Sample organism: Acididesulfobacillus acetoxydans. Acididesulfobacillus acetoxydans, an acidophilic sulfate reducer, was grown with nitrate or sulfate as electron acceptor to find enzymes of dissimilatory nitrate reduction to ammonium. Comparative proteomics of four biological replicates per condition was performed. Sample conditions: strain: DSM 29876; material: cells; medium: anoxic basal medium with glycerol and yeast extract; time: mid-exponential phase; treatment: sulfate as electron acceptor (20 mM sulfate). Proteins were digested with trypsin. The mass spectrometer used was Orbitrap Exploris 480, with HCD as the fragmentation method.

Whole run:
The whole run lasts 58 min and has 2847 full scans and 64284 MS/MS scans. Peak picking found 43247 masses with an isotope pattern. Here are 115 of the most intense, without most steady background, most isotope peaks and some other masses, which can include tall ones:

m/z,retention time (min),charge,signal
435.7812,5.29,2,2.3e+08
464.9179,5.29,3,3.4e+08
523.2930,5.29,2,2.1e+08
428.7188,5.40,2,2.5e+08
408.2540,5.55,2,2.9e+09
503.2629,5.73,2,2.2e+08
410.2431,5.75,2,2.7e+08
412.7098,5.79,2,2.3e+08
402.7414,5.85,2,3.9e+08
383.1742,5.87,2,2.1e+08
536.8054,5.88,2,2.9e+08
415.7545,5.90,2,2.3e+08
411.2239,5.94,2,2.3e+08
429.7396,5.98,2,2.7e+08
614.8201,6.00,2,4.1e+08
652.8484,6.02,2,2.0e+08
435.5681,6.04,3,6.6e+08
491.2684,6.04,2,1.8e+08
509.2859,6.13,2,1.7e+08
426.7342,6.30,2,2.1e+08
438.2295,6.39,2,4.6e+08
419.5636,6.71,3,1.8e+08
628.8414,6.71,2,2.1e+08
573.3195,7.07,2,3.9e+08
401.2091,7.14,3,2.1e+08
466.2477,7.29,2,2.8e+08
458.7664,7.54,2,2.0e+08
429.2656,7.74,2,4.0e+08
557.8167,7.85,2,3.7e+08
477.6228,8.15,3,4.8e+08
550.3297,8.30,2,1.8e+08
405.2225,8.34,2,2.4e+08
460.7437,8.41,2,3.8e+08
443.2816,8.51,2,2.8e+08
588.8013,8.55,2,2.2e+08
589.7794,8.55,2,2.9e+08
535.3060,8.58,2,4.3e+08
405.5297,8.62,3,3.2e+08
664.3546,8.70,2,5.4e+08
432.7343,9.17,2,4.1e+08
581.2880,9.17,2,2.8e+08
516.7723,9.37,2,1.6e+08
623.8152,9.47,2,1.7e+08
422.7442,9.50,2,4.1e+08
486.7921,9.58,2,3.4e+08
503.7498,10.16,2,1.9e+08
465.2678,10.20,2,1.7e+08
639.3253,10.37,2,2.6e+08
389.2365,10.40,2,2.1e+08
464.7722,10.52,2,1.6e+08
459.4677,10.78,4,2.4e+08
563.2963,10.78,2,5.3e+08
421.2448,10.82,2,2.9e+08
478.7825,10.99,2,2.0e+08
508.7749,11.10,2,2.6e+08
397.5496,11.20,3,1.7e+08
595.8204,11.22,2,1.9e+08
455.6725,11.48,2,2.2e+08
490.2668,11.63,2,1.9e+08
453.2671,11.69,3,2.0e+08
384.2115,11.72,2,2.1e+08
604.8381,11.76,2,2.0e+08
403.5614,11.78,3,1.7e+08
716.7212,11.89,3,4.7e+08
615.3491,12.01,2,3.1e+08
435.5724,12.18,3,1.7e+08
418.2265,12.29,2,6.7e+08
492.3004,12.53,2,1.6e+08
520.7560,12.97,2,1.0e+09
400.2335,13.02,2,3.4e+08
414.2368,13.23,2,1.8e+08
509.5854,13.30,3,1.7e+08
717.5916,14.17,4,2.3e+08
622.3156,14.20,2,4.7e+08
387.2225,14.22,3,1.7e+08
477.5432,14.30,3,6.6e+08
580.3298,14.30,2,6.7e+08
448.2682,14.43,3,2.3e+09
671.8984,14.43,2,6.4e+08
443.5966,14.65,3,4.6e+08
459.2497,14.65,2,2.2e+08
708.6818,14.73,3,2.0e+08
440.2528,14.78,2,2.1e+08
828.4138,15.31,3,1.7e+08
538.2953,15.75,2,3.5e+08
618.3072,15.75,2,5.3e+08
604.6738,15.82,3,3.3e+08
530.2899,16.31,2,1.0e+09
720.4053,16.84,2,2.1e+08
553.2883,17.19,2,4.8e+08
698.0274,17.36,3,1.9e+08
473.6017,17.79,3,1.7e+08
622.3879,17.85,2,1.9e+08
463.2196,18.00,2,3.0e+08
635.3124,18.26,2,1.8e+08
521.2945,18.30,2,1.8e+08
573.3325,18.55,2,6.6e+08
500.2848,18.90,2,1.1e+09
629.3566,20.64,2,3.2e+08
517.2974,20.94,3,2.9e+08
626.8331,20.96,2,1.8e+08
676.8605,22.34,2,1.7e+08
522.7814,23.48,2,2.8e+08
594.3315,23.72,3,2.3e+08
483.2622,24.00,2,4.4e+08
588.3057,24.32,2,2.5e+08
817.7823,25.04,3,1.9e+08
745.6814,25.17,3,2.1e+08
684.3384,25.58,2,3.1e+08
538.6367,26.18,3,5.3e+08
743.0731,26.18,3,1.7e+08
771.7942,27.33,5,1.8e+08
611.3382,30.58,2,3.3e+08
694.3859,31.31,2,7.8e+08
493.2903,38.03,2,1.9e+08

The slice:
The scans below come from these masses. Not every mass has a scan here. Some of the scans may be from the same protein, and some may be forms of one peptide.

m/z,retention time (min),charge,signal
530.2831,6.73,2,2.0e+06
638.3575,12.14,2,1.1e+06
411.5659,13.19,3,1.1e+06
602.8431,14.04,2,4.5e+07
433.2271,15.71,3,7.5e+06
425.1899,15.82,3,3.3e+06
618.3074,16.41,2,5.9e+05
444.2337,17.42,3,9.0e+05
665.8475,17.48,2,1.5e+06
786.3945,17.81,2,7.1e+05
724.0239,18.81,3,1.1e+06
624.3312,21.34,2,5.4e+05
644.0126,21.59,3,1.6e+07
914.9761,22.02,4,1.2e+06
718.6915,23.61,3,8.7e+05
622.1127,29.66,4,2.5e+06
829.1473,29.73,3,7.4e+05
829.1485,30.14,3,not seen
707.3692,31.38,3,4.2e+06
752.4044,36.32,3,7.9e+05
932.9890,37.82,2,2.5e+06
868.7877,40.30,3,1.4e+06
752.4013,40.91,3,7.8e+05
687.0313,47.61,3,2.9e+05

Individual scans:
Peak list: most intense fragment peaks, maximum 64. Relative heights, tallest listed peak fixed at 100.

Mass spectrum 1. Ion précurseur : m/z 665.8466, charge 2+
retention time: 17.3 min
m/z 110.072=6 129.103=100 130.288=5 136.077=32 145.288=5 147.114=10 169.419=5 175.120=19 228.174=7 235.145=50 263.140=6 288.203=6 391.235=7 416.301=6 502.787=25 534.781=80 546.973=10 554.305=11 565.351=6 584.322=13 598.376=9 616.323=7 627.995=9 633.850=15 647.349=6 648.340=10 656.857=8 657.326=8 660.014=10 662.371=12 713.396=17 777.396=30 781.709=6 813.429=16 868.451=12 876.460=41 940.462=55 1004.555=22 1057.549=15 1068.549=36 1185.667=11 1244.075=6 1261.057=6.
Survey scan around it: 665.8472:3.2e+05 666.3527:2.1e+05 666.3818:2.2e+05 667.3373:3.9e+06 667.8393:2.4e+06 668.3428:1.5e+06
Likeliest peptide: YVKYDLM[+15.9949]GVAR
Reliability: almost certain, 99%
Source protein: Adenylyl-sulfate reductase (DEACI_0465, A0A8S0XAH9)
Marked peaks:
136.077 immonium Y
175.120 y1
228.174 internal VK
235.145 a2
263.140 b2
391.235 b3
502.787 y9-CH4SO 2+
534.781 y9 2+
554.305 b4
584.322 y10 2+
633.850 p-CH4SO 2+
657.326 p-NH3 2+
662.371 y6
713.396 y7-CH4SO
777.396 y7
876.460 y8-CH4SO
940.462 y8
1004.555 y9-CH4SO
1068.549 y9

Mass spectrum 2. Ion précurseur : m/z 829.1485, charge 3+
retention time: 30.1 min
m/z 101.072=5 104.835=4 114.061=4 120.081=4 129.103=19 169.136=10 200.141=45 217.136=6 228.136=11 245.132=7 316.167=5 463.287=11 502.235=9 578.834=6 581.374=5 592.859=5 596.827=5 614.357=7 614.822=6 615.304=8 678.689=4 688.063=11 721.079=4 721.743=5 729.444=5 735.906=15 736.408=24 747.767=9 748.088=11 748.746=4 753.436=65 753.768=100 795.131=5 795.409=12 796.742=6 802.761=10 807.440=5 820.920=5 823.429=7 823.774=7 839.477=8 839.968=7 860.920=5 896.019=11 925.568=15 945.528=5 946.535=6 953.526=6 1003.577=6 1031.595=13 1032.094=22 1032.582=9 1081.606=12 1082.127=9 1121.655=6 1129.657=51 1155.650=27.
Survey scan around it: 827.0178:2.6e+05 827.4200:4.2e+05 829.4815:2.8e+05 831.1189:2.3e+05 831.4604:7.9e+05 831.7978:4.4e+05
Likeliest peptide: NIPVGTLLHNIEMKPGKGAQLVR
Reliability: highly likely, 90%
Source protein: Large ribosomal subunit protein uL2 (rplB, A0A8S0WLR4)
Marked peaks:
101.072 immonium Q
200.141 a2
228.136 b2
463.287 y9 2+
581.374 internal PVGTLL
592.859 y11 2+
753.436 y21 3+
753.768 y21 3+ M+1
839.477 y15 2+
896.019 y16 2+
925.568 y9
1031.595 y19 2+
1032.094 y19 2+ M+1
1129.657 y21 2+

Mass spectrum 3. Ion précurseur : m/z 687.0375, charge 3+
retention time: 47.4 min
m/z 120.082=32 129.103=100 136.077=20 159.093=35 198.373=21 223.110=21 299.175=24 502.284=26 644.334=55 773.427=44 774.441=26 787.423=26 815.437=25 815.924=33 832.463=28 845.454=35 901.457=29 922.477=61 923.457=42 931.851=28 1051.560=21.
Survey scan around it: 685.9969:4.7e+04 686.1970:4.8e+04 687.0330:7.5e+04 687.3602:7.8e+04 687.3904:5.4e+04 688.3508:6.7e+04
Likeliest peptide: not identified

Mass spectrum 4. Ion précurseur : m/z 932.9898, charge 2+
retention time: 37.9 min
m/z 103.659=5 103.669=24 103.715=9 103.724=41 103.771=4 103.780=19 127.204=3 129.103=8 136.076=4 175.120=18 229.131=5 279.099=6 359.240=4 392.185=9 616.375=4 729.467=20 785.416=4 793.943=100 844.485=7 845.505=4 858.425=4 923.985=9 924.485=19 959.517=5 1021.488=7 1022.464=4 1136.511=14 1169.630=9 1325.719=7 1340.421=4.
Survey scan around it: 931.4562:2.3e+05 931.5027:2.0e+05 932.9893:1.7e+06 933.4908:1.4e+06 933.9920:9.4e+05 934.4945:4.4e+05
Likeliest peptide: YDLMGVARDDLVASIAR
Reliability: almost certain, 99%
Source protein: Adenylyl-sulfate reductase (DEACI_0465, A0A8S0XAH9)
Marked peaks:
136.076 immonium Y
175.120 y1
229.131 y2-NH3
279.099 b2
359.240 y3
392.185 b3
616.375 y6
729.467 y7
793.943 y15 2+
844.485 y8
923.985 p-H2O 2+
924.485 p-NH3 2+
959.517 y9
1021.488 b9
1136.511 b10
1169.630 y11-NH3
1325.719 y13-NH3

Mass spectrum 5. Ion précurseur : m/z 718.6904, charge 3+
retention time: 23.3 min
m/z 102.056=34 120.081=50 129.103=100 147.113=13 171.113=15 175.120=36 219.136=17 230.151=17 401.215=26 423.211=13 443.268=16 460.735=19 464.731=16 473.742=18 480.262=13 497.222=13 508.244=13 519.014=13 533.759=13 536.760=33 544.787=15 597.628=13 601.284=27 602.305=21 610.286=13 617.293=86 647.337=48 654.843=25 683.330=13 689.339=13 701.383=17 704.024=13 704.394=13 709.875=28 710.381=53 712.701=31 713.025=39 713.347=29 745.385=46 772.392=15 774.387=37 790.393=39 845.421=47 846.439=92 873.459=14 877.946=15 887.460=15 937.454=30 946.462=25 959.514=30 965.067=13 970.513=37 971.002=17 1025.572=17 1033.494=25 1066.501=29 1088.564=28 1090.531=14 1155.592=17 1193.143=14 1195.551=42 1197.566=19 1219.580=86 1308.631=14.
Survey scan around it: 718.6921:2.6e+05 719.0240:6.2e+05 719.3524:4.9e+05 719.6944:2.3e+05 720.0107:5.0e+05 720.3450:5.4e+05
Likeliest peptide: RQMSVSTFEEITKSEPER
Reliability: almost certain, 99%
Source protein: Large ribosomal subunit protein uL2 (rplB, A0A8S0WLR4)
Marked peaks:
102.056 immonium E
120.081 immonium F
175.120 y1
401.215 y3
480.262 y8 2+
533.759 b9 2+
544.787 y9 2+
602.305 b5
617.293 y5
689.339 b6
713.025 p-NH3 3+
745.385 y6
772.392 b7-H2O
790.393 b7
846.439 y7
937.454 b8
959.514 y8
1066.501 b9
1088.564 y9
1195.551 b10
1308.631 b11

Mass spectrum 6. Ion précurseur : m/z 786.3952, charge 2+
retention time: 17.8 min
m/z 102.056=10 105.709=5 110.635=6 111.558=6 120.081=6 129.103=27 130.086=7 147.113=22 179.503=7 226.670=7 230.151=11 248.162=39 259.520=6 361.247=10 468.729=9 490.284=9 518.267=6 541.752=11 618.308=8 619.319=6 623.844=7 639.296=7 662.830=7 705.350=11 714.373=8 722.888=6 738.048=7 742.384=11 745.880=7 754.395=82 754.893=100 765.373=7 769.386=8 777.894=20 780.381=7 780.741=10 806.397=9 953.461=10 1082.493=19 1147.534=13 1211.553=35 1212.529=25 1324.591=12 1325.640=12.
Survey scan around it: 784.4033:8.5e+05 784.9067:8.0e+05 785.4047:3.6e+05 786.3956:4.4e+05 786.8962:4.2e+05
Likeliest peptide: RQM[+15.9949]SVSTFEEITK
Reliability: almost certain, 99%
Source protein: Large ribosomal subunit protein uL2 (rplB, A0A8S0WLR4)
Marked peaks:
102.056 immonium E
120.081 immonium F
129.103 y1-H2O
130.086 y1-NH3
147.113 y1
230.151 y2-H2O
248.162 y2
361.247 y3
468.729 y8-H2O 2+
490.284 y4
518.267 y9-H2O 2+
541.752 b9 2+
618.308 b5
619.319 y5
742.384 b7-CH4SO
754.395 p-CH4SO 2+
754.893 p-CH4SO 2+ M+1
806.397 b7
953.461 b8
1082.493 b9
1211.553 b10

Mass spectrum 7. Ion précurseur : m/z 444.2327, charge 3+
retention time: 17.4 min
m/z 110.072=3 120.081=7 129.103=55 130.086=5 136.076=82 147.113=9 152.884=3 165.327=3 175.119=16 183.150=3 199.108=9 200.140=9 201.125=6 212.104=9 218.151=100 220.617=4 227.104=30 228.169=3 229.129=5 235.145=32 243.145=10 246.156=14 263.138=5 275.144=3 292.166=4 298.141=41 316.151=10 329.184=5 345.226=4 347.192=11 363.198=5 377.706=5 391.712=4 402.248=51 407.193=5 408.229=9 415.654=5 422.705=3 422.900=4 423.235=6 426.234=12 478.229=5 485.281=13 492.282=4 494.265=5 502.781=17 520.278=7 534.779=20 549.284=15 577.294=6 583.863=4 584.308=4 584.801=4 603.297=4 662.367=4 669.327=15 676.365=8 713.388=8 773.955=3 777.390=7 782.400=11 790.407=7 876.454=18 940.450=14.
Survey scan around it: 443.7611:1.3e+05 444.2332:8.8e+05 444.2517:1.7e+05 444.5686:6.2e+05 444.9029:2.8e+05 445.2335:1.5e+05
Same neutral mass as scan 1, at another charge and at about the same time. Recurring here: that scan's b2, y1, y6, y7, y8, y9 2+ and y10 2+.
Likeliest peptide: YVKYDLM[+15.9949]GVAR
Reliability: almost certain, 99%
Source protein: Adenylyl-sulfate reductase (DEACI_0465, A0A8S0XAH9)
Marked peaks:
136.076 immonium Y
175.119 y1
229.129 y2-NH3
235.145 a2
243.145 y5-CH4SO 2+
246.156 y2
263.138 b2
275.144 y5 2+
345.226 y3
391.712 b6 2+
402.248 y4
407.193 internal KYD
422.900 p-CH4SO 3+
423.235 p-CH4SO 3+ M+1
485.281 y5-CH4SO
502.781 y9-CH4SO 2+
520.278 internal KYDL
534.779 y9 2+
549.284 y5
584.308 y10 2+
662.367 y6
669.327 b5
777.390 y7
782.400 b6
876.454 y8-CH4SO
940.450 y8

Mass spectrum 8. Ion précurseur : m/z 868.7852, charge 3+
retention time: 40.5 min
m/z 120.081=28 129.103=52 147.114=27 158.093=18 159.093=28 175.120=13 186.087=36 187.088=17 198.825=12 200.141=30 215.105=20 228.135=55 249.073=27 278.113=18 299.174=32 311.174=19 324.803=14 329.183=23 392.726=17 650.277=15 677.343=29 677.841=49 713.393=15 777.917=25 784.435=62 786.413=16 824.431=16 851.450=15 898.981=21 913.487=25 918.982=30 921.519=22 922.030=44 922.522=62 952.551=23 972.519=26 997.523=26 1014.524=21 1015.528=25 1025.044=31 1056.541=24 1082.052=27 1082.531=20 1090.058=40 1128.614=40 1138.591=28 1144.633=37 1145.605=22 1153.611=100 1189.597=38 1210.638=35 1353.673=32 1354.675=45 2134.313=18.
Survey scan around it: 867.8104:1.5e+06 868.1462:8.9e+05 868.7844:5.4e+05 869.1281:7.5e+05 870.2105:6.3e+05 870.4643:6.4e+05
Likeliest peptide: NALGAENVYERIFITEPLLDNGR
Reliability: highly likely, 90%
Source protein: Adenylyl-sulfate reductase (DEACI_0465, A0A8S0XAH9)
Marked peaks:
120.081 immonium F
158.093 a2
175.120 y1
186.087 b2
299.174 b3
392.726 y7 2+
784.435 y7
913.487 y8
1014.524 y9
1015.528 y9 M+1
1025.044 y17 2+
1153.611 y20 2+

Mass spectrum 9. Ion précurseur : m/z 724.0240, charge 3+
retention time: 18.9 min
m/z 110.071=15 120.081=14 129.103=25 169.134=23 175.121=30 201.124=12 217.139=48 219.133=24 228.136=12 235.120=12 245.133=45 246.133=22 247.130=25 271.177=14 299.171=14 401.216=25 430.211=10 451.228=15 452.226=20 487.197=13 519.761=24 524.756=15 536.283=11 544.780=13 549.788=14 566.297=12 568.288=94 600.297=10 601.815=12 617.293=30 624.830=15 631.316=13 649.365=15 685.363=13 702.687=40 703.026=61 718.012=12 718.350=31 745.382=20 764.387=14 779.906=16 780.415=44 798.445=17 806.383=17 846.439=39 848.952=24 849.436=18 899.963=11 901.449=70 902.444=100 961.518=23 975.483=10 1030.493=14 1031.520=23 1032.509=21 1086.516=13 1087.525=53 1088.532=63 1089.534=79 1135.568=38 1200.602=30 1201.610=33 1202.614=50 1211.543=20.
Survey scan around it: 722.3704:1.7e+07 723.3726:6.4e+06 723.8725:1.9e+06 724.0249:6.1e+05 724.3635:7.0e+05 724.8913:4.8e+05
Compared with scan 5, this peptide measures about 16.00 Da heavier. The peaks in common include that scan's y1, y3, y5, y6, y7 and y9 2+. Moved by the same mass: scan 5's b7 to 806.383, b10 to 1211.543.
Likeliest peptide: RQM[+15.9949]SVSTFEEITKSEPER
Reliability: highly likely, 90%
Source protein: Large ribosomal subunit protein uL2 (rplB, A0A8S0WLR4)
Marked peaks:
120.081 immonium F
175.121 y1
401.216 y3
544.780 y9 2+
600.297 b5-H2O
617.293 y5
702.687 p-CH4SO 3+
703.026 p-CH4SO 3+ M+1
718.012 p-H2O 3+
718.350 p-NH3 3+
745.382 y6
806.383 b7
846.439 y7
1211.543 b10

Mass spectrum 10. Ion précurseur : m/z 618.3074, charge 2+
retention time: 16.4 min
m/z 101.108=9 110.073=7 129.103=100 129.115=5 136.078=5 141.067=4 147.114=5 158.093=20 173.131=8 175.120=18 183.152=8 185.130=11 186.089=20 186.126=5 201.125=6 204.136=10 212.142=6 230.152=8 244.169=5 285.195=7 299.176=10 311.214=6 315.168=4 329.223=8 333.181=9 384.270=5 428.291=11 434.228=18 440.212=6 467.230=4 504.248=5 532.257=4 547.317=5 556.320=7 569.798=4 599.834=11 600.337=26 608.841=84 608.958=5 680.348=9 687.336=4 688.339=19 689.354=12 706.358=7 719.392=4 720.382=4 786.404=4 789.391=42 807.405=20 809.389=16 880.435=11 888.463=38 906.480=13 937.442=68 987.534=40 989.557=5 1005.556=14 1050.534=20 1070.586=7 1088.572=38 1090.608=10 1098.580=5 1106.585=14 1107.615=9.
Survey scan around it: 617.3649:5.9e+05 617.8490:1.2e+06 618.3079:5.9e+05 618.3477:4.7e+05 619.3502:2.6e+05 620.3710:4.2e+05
Relative to scan 8, the neutral mass is about 1368.73 Da lighter. Shared peaks include that scan's b2, b3 and y1.
Likeliest peptide: NALGAENVYER
Reliability: almost certain, 99%
Source protein: Adenylyl-sulfate reductase (DEACI_0465, A0A8S0XAH9)
Marked peaks:
129.115 immonium R
136.078 immonium Y
158.093 a2
175.120 y1
186.089 b2
299.176 b3
467.230 y3
680.348 y5
809.389 y6
880.435 y7
937.442 y8
1050.534 y9

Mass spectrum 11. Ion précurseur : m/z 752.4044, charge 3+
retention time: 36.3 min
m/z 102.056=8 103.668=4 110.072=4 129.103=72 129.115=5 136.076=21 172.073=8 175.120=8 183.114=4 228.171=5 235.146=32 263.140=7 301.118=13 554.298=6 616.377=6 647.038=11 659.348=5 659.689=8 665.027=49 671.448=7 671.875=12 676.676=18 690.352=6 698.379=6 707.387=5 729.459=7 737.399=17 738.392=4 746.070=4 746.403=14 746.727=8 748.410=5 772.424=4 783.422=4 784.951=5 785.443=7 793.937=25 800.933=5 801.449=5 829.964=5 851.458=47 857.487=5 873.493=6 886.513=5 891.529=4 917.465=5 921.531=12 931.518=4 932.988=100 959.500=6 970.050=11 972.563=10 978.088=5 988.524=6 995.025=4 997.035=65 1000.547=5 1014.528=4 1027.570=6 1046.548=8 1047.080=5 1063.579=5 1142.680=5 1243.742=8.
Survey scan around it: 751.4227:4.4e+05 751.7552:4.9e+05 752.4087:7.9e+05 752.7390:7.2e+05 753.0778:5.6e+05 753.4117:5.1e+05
Relative to scan 4, this peptide measures about 390.23 Da heavier. Recurring here: that scan's y1, y6, y7, y9 and y15 2+.
Likeliest peptide: YVKYDLMGVARDDLVASIAR
Reliability: almost certain, 99%
Source protein: Adenylyl-sulfate reductase (DEACI_0465, A0A8S0XAH9)
Marked peaks:
129.115 immonium R
136.076 immonium Y
175.120 y1
228.171 internal VK
235.146 a2
263.140 b2
554.298 b4
616.377 y6
665.027 y18 3+
671.875 y13 2+
729.459 y7
737.399 y14 2+
746.403 p-H2O 3+
746.727 p-NH3 3+
793.937 y15 2+
851.458 y16 2+
932.988 y17 2+
959.500 y9
988.524 y18-NH3 2+
997.035 y18 2+
1046.548 y19 2+

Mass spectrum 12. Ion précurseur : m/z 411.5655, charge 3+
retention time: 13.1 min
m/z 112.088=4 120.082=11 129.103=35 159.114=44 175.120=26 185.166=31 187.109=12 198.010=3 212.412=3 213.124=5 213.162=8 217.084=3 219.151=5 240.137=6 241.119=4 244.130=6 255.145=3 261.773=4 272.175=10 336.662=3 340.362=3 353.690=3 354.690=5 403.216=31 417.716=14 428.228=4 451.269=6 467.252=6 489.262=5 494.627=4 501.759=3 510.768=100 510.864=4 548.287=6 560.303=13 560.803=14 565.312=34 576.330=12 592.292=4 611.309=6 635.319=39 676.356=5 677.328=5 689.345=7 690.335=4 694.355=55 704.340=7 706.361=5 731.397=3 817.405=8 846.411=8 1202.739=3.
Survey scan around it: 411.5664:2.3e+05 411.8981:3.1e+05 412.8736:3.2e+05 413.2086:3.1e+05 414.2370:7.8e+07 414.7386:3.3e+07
Likeliest peptide: LVSVGAPYRDR
Reliability: almost certain, 99%
Source protein: Flagellar protein YcgR (DEACI_0252, A0A8S0X712)
Marked peaks:
112.088 immonium R-NH3
175.120 y1
185.166 a2
213.162 b2
244.130 internal SVG
353.690 y5 2+
417.716 y7 2+
467.252 y8 2+
501.759 y9-H2O 2+
510.768 y9 2+
560.303 y10 2+
560.803 y10 2+ M+1
592.292 y4-NH3
689.345 y5-NH3
706.361 y5
817.405 y7-NH3

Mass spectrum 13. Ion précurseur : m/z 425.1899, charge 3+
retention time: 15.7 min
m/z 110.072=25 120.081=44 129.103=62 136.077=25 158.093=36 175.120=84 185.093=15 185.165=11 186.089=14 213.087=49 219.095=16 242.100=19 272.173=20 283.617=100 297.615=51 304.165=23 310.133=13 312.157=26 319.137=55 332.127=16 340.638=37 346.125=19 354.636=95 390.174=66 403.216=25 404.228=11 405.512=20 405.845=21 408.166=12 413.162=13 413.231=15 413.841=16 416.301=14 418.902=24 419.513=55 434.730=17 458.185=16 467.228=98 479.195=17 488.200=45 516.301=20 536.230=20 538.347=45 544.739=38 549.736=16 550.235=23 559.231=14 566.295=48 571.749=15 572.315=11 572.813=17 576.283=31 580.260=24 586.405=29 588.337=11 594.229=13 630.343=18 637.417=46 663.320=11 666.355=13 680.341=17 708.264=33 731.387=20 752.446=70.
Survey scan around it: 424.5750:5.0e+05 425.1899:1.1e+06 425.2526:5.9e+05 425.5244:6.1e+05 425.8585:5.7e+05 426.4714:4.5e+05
Against scan 10, this peptide measures about 37.95 Da heavier. Shared peaks include scan 10's b2, y1, y3 and y5.
Likeliest peptide: NALGAENVYER with a calcium ion in place of two protons (+37.947 Da) (unlocalised)
Reliability: highly likely, 90%
Source protein: Adenylyl-sulfate reductase (DEACI_0465, A0A8S0XAH9)
Marked peaks:
136.077 immonium Y
158.093 a2
175.120 y1
186.089 b2
304.165 y2
419.513 p-NH3 3+
467.228 y3
479.195 y8-H2O 2+
488.200 y8 2+
536.230 y9-NH3 2+
544.739 y9 2+
566.295 y4
571.749 y10-NH3 2+
580.260 y10 2+
594.229 b6
663.320 y5-NH3
680.341 y5
708.264 b7

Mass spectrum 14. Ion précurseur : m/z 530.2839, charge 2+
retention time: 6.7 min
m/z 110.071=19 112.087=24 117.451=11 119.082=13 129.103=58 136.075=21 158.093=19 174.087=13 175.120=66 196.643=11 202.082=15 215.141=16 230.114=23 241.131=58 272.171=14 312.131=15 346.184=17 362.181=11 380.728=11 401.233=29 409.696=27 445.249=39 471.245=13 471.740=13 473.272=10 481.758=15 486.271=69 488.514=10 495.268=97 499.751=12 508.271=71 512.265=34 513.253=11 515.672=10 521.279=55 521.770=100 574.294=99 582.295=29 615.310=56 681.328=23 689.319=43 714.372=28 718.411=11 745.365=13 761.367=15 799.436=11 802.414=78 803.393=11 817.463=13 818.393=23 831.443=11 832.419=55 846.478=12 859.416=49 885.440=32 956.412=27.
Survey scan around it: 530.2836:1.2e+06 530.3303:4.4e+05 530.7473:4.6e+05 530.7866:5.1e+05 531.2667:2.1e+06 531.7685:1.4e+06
Likeliest peptide: TRIDEVGNR
Reliability: almost certain, 99%
Source protein: Flagellar protein YcgR (DEACI_0252, A0A8S0X712)
Marked peaks:
112.087 immonium R-NH3
158.093 y1-NH3
175.120 y1
241.131 b2-NH3
346.184 y3
445.249 y4
471.245 y8-NH3 2+
486.271 b4
521.279 p-H2O 2+
521.770 p-NH3 2+
574.294 y5
615.310 b5
689.319 y6
714.372 b6
802.414 y7
885.440 b8

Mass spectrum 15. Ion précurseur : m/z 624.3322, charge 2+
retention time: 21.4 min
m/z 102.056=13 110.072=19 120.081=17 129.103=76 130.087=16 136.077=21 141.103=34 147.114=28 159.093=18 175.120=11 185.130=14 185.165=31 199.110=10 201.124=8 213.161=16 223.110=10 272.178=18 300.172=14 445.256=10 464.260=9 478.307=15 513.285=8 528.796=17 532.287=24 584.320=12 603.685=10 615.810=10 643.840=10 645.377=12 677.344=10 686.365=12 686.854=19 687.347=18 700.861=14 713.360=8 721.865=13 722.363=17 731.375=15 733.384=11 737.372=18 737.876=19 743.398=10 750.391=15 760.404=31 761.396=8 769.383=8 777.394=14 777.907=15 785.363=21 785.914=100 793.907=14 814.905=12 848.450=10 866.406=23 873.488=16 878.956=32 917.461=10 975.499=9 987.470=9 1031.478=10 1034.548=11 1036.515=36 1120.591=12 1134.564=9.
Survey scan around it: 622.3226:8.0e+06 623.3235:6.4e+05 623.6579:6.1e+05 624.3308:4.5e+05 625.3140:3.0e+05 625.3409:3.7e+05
Likeliest peptide: LGGM[+15.9949]LDLSGGGVR
Reliability: highly likely, 90%
Source protein: Flagellar protein YcgR (DEACI_0252, A0A8S0X712)
Marked peaks:
175.120 y1
445.256 y5
532.287 y6
615.810 p-NH3 2+
645.377 y7
760.404 y8
873.488 y9
917.461 b10
1134.564 y12

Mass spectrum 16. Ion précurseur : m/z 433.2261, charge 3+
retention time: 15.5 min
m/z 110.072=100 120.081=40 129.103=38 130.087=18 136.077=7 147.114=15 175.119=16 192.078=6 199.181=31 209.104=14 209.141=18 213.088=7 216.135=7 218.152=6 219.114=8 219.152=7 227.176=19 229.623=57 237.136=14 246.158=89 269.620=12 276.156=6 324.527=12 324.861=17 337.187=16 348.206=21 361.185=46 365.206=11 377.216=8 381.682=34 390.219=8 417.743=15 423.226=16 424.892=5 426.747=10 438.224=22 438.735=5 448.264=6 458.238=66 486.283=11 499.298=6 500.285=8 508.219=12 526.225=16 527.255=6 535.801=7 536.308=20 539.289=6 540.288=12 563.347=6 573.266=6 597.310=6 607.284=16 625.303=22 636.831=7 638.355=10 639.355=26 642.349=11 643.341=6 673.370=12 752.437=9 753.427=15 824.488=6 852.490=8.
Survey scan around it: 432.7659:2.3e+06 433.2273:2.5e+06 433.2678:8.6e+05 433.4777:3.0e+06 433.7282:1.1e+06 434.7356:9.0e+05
Likeliest peptide: HVDSSVHLFEK
Reliability: almost certain, 99%
Source protein: Adenylyl-sulfate reductase (DEACI_0465, A0A8S0XAH9)
Marked peaks:
110.072 immonium H
120.081 immonium F
129.103 y1-H2O
130.087 y1-NH3
147.114 y1
209.141 a2
237.136 b2
276.156 y2
337.187 y5 2+
381.682 b7 2+
423.226 y3
438.224 b8 2+
508.219 b5-H2O
526.225 b5
536.308 y4
607.284 b6-H2O
625.303 b6
673.370 y5
Probably mixed in: AHRPYKVFASDPDAR [z=4] - y1 175.119, b2 209.104, y2 246.158, y3 361.185, b3 365.206, y4 458.238, y5 573.266, b7 852.490

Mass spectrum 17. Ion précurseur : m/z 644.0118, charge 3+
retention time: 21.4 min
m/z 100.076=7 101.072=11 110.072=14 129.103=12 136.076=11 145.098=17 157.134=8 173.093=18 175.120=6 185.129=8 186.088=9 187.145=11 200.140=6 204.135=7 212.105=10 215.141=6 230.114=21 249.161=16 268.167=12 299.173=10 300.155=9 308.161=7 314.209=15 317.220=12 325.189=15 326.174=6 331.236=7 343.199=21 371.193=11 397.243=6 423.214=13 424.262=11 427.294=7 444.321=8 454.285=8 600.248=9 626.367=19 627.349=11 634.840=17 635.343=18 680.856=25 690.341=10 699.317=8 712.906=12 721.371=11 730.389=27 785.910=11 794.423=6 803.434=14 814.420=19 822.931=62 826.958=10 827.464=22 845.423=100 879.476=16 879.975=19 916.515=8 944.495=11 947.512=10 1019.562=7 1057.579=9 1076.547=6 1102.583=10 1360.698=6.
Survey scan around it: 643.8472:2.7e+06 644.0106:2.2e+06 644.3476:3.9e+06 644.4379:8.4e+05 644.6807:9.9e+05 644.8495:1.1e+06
Likeliest peptide: ATIGQVGNLEHENIHLGK
Reliability: almost certain, 99%
Source protein: Large ribosomal subunit protein uL2 (rplB, A0A8S0WLR4)
Marked peaks:
101.072 immonium Q
110.072 immonium H
129.103 y1-H2O
145.098 a2
173.093 b2
204.135 y2
268.167 b3-H2O
299.173 internal IGQ
317.220 y3
325.189 b4-H2O
343.199 b4
627.349 b7
680.856 y12 2+
730.389 y13 2+
785.910 y14-NH3 2+
794.423 y14 2+
814.420 y15-NH3 2+
822.931 y15 2+
879.476 y16 2+
879.975 y16 2+ M+1
947.512 y8
1076.547 y9
1360.698 y12

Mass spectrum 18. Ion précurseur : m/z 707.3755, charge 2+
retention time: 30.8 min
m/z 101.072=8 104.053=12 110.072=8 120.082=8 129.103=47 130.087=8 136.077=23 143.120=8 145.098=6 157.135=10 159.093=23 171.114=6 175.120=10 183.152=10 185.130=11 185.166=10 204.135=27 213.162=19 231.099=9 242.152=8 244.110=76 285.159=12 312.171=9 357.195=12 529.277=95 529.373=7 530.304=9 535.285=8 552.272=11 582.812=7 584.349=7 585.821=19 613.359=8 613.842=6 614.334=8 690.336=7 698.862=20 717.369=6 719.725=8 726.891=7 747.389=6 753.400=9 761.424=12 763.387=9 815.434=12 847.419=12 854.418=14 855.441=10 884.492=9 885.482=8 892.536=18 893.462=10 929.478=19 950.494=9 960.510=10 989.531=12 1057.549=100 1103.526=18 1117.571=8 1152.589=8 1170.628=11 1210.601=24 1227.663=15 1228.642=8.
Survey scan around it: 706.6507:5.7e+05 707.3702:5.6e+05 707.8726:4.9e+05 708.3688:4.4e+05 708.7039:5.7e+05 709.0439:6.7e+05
Likeliest peptide: WGLPIWRGEDGK
Reliability: almost certain, 99%
Source protein: Adenylyl-sulfate reductase (DEACI_0465, A0A8S0XAH9)
Marked peaks:
129.103 y1-H2O
130.087 y1-NH3
143.120 internal GL-CO
159.093 immonium W
171.114 internal GL
204.135 y2
244.110 b2
357.195 b3
529.277 y9 2+
585.821 y10 2+
614.334 y11 2+
698.862 p-NH3 2+
753.400 b6
847.419 y7
960.510 y8
1057.549 y9
1170.628 y10
1210.601 b10
1227.663 y11

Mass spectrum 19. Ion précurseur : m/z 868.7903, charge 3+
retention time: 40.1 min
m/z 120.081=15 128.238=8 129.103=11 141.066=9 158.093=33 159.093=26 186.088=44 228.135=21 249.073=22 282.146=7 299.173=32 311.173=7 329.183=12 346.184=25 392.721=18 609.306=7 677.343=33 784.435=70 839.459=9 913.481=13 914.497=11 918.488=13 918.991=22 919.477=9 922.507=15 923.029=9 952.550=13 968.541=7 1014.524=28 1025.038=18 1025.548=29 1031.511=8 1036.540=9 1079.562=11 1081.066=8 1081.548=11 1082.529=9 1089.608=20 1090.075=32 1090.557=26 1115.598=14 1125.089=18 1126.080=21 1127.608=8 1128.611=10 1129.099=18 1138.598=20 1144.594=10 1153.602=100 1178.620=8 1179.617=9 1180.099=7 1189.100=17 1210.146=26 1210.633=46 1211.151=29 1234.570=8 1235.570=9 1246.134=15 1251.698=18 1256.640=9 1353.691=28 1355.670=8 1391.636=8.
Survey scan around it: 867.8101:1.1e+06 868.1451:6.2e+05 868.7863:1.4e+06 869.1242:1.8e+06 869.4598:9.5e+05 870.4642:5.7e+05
Same precursor as scan 8 and at about the same time. The peaks in common include that scan's b2, b3, y7, y7 2+, y8, y9, y17 2+ and y20 2+.
Likeliest peptide: NALGAENVYERIFITEPLLDNGR
Reliability: almost certain, 99%
Source protein: Adenylyl-sulfate reductase (DEACI_0465, A0A8S0XAH9)
Marked peaks:
120.081 immonium F
158.093 a2
186.088 b2
282.146 b3-NH3
299.173 b3
346.184 y3
392.721 y7 2+
609.306 b11 2+
784.435 y7
913.481 y8
918.488 y15 2+
918.991 y15 2+ M+1
1014.524 y9
1025.038 y17 2+
1025.548 y17 2+ M+1
1081.066 y18-NH3 2+
1125.089 y19 2+
1127.608 y10
1128.611 y10 M+1
1144.594 y20-H2O 2+
1153.602 y20 2+
1178.620 b21-NH3 2+
1210.146 y21 2+

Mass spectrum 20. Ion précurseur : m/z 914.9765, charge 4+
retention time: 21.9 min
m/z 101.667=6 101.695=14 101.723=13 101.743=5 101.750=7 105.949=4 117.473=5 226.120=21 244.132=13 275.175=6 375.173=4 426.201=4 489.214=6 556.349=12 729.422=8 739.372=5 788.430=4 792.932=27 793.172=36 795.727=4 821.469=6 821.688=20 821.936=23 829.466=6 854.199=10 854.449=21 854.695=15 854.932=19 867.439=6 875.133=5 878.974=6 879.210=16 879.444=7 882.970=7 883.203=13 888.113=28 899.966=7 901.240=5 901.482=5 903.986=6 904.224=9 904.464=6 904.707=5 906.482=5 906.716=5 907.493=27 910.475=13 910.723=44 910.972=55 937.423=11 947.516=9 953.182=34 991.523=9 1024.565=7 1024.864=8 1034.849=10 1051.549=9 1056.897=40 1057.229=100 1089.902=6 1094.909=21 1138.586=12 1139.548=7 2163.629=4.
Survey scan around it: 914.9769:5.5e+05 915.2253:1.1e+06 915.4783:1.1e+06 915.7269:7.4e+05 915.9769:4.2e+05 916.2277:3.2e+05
Likeliest peptide: GSVMNPVDHPHGGGEGRNPIGRNPVTPWGKPALGAK
Reliability: highly likely, 90%
Source protein: Large ribosomal subunit protein uL2 (rplB, A0A8S0WLR4)
Marked peaks:
226.120 b3-H2O
244.132 b3
275.175 y3
375.173 b4
426.201 internal NPVD
489.214 b5
556.349 y6
729.422 y21 3+
829.466 y25 3+
854.199 y33 4+
854.449 y33 4+ M+1
854.695 y33 4+ M+2
875.133 y26 3+
907.493 y27 3+
910.475 p-H2O 4+
910.723 p-NH3 4+
910.972 p-NH3 4+ M+1
937.423 b9
953.182 y28 3+
991.523 y29 3+
1024.565 y30 3+
1056.897 y31 3+
1057.229 y31 3+ M+1
1094.909 y32 3+
1138.586 y33 3+

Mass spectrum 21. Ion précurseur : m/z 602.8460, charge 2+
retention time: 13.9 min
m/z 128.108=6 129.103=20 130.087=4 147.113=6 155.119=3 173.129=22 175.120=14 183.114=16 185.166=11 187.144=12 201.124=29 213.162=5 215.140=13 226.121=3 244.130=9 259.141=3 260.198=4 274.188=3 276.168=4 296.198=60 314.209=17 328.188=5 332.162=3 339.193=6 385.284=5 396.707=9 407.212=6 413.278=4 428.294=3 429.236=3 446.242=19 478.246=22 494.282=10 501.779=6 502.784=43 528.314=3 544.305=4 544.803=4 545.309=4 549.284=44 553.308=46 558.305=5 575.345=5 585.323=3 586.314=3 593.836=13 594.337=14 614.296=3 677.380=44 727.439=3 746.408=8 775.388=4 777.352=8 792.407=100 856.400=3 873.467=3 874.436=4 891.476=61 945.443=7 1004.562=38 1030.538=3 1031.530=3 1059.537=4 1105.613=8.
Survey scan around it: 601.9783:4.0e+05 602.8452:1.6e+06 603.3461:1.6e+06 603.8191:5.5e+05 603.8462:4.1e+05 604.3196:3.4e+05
Likeliest peptide: VTLVDKAAMTR
Reliability: almost certain, 99%
Source protein: Adenylyl-sulfate reductase (DEACI_0465, A0A8S0XAH9)
Marked peaks:
173.129 a2
175.120 y1
183.114 b2-H2O
185.166 internal LV-CO
187.144 internal TL-CO
201.124 b2
213.162 internal LV
215.140 internal TL
244.130 internal DK
259.141 y2-NH3
276.168 y2
296.198 b3-H2O
314.209 b3
328.188 internal LVD
339.193 y6 2+
385.284 a4
396.707 y7 2+
407.212 y3
413.278 b4
429.236 internal TLVD
446.242 y8 2+
478.246 y4
502.784 y9 2+
544.305 y10-H2O 2+
544.803 y10-H2O 2+ M+1
545.309 y10-H2O 2+ M+2
549.284 y5
553.308 y10 2+
593.836 p-H2O 2+
594.337 p-H2O 2+ M+1
677.380 y6
727.439 b7
775.388 y7-NH3
792.407 y7
873.467 y8-H2O
891.476 y8
1004.562 y9
1105.613 y10

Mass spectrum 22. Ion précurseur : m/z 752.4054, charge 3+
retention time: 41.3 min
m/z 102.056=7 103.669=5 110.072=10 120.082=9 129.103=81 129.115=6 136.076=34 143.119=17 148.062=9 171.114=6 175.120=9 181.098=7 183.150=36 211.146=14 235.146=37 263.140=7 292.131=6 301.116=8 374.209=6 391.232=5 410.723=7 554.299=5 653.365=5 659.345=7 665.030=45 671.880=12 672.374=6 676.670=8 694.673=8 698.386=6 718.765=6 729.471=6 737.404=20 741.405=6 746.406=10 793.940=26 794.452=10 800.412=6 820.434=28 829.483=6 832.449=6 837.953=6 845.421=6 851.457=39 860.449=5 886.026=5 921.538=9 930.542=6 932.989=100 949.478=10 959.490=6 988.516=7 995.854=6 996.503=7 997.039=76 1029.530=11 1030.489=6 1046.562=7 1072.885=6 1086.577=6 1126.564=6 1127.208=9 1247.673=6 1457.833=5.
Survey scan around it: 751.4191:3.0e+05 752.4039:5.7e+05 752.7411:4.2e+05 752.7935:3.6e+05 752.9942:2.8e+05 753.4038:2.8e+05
The same precursor as scan 11, but 5 min later. The peaks in common include scan 11's y13 2+, y14 2+, y15 2+, y16 2+, y17 2+, y18 2+, y18 3+ and y19 2+.
Likeliest peptide: YVKYDLMGVARDDLVASIAR
Reliability: highly likely, 90%
Source protein: Adenylyl-sulfate reductase (DEACI_0465, A0A8S0XAH9)
Marked peaks:
129.115 immonium R
136.076 immonium Y
143.119 internal VA-CO
171.114 internal VA
175.120 y1
235.146 a2
263.140 b2
374.209 b3-NH3
391.232 b3
554.299 b4
665.030 y18 3+
671.880 y13 2+
729.471 y7
737.404 y14 2+
746.406 p-H2O 3+
793.940 y15 2+
851.457 y16 2+
932.989 y17 2+
988.516 y18-NH3 2+
996.503 b18-H2O 2+
997.039 y18 2+
1046.562 y19 2+

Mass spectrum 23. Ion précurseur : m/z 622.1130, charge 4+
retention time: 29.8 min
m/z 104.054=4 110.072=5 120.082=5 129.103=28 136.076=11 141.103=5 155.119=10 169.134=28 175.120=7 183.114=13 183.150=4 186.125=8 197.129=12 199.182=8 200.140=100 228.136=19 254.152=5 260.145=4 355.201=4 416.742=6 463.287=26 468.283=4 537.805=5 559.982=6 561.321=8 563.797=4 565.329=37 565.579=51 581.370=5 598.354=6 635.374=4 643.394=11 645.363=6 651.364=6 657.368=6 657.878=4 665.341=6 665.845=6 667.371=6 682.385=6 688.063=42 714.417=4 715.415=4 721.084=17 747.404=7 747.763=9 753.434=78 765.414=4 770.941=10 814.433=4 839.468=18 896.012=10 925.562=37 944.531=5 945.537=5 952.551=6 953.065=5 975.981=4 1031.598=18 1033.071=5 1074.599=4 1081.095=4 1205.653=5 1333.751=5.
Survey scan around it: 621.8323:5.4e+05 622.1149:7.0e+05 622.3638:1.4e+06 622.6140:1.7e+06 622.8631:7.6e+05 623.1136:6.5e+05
Same neutral mass as scan 2, at another charge and at about the same time. Recurring here: scan 2's b2, y9, y9 2+, y15 2+, y16 2+, y19 2+ and y21 3+.
Likeliest peptide: NIPVGTLLHNIEMKPGKGAQLVR
Reliability: almost certain, 99%
Source protein: Large ribosomal subunit protein uL2 (rplB, A0A8S0WLR4)
Marked peaks:
104.054 immonium M
110.072 immonium H
169.134 internal PV-CO
175.120 y1
186.125 internal GK
197.129 internal PV
200.140 a2
228.136 b2
254.152 internal PVG
260.145 internal MK
355.201 internal PVGT
463.287 y9 2+
468.283 internal PVGTL
559.982 y15 3+
565.329 y21 4+
565.579 y21 4+ M+1
581.370 internal PVGTLL
635.374 y17 3+
643.394 y6
651.364 b12 2+
657.368 y12 2+
688.063 y19 3+
721.084 y20 3+
753.434 y21 3+
770.941 y14 2+
839.468 y15 2+
896.012 y16 2+
925.562 y9
952.551 y17 2+
1031.598 y19 2+

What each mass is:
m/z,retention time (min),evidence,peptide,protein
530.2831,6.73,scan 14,TRIDEVGNR,Flagellar protein YcgR (A0A8S0X712)
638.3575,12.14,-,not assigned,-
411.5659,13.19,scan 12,LVSVGAPYRDR,Flagellar protein YcgR (A0A8S0X712)
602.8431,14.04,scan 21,VTLVDKAAMTR,Adenylyl-sulfate reductase (A0A8S0XAH9)
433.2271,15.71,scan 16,HVDSSVHLFEK,Adenylyl-sulfate reductase (A0A8S0XAH9)
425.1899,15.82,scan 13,"NALGAENVYER and a calcium ion in place of two protons (+37.947 Da), position not fixed by the fragments",Adenylyl-sulfate reductase (A0A8S0XAH9)
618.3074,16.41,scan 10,NALGAENVYER,Adenylyl-sulfate reductase (A0A8S0XAH9)
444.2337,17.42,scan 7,YVKYDLM[+15.9949]GVAR,Adenylyl-sulfate reductase (A0A8S0XAH9)
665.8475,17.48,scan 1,YVKYDLM[+15.9949]GVAR,Adenylyl-sulfate reductase (A0A8S0XAH9)
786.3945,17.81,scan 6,RQM[+15.9949]SVSTFEEITK,rplB
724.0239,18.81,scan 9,RQM[+15.9949]SVSTFEEITKSEPER,rplB
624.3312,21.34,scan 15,LGGM[+15.9949]LDLSGGGVR,Flagellar protein YcgR (A0A8S0X712)
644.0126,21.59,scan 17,ATIGQVGNLEHENIHLGK,rplB
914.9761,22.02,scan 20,GSVMNPVDHPHGGGEGRNPIGRNPVTPWGKPALGAK,rplB
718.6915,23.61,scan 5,RQMSVSTFEEITKSEPER,rplB
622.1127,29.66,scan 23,NIPVGTLLHNIEMKPGKGAQLVR,rplB
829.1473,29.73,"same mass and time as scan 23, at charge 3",NIPVGTLLHNIEMKPGKGAQLVR,rplB
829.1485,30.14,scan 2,NIPVGTLLHNIEMKPGKGAQLVR,rplB
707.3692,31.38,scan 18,WGLPIWRGEDGK,Adenylyl-sulfate reductase (A0A8S0XAH9)
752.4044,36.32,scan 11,YVKYDLMGVARDDLVASIAR,Adenylyl-sulfate reductase (A0A8S0XAH9)
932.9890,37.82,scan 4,YDLMGVARDDLVASIAR,Adenylyl-sulfate reductase (A0A8S0XAH9)
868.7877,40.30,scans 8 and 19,NALGAENVYERIFITEPLLDNGR,Adenylyl-sulfate reductase (A0A8S0XAH9)
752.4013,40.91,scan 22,YVKYDLMGVARDDLVASIAR,Adenylyl-sulfate reductase (A0A8S0XAH9)
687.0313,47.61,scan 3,not assigned,-

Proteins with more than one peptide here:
- Scans 1, 4, 7, 8, 10, 11, 13, 16, 18, 19, 21 and 22: 8 peptides of Adenylyl-sulfate reductase (DEACI_0465, A0A8S0XAH9). These scans cover residues 41-51, 81-123 and 149-171 of its 629 residues.
- Scans 2, 5, 6, 9, 17, 20 and 23: 5 peptides of Large ribosomal subunit protein uL2 (rplB, A0A8S0WLR4). These scans cover residues 14-31, 134-156, 190-207 and 222-257 of its 275 residues.
- Scans 12, 14 and 15: 3 peptides of Flagellar protein YcgR (DEACI_0252, A0A8S0X712). These scans cover residues 28-47 and 126-138 of its 214 residues.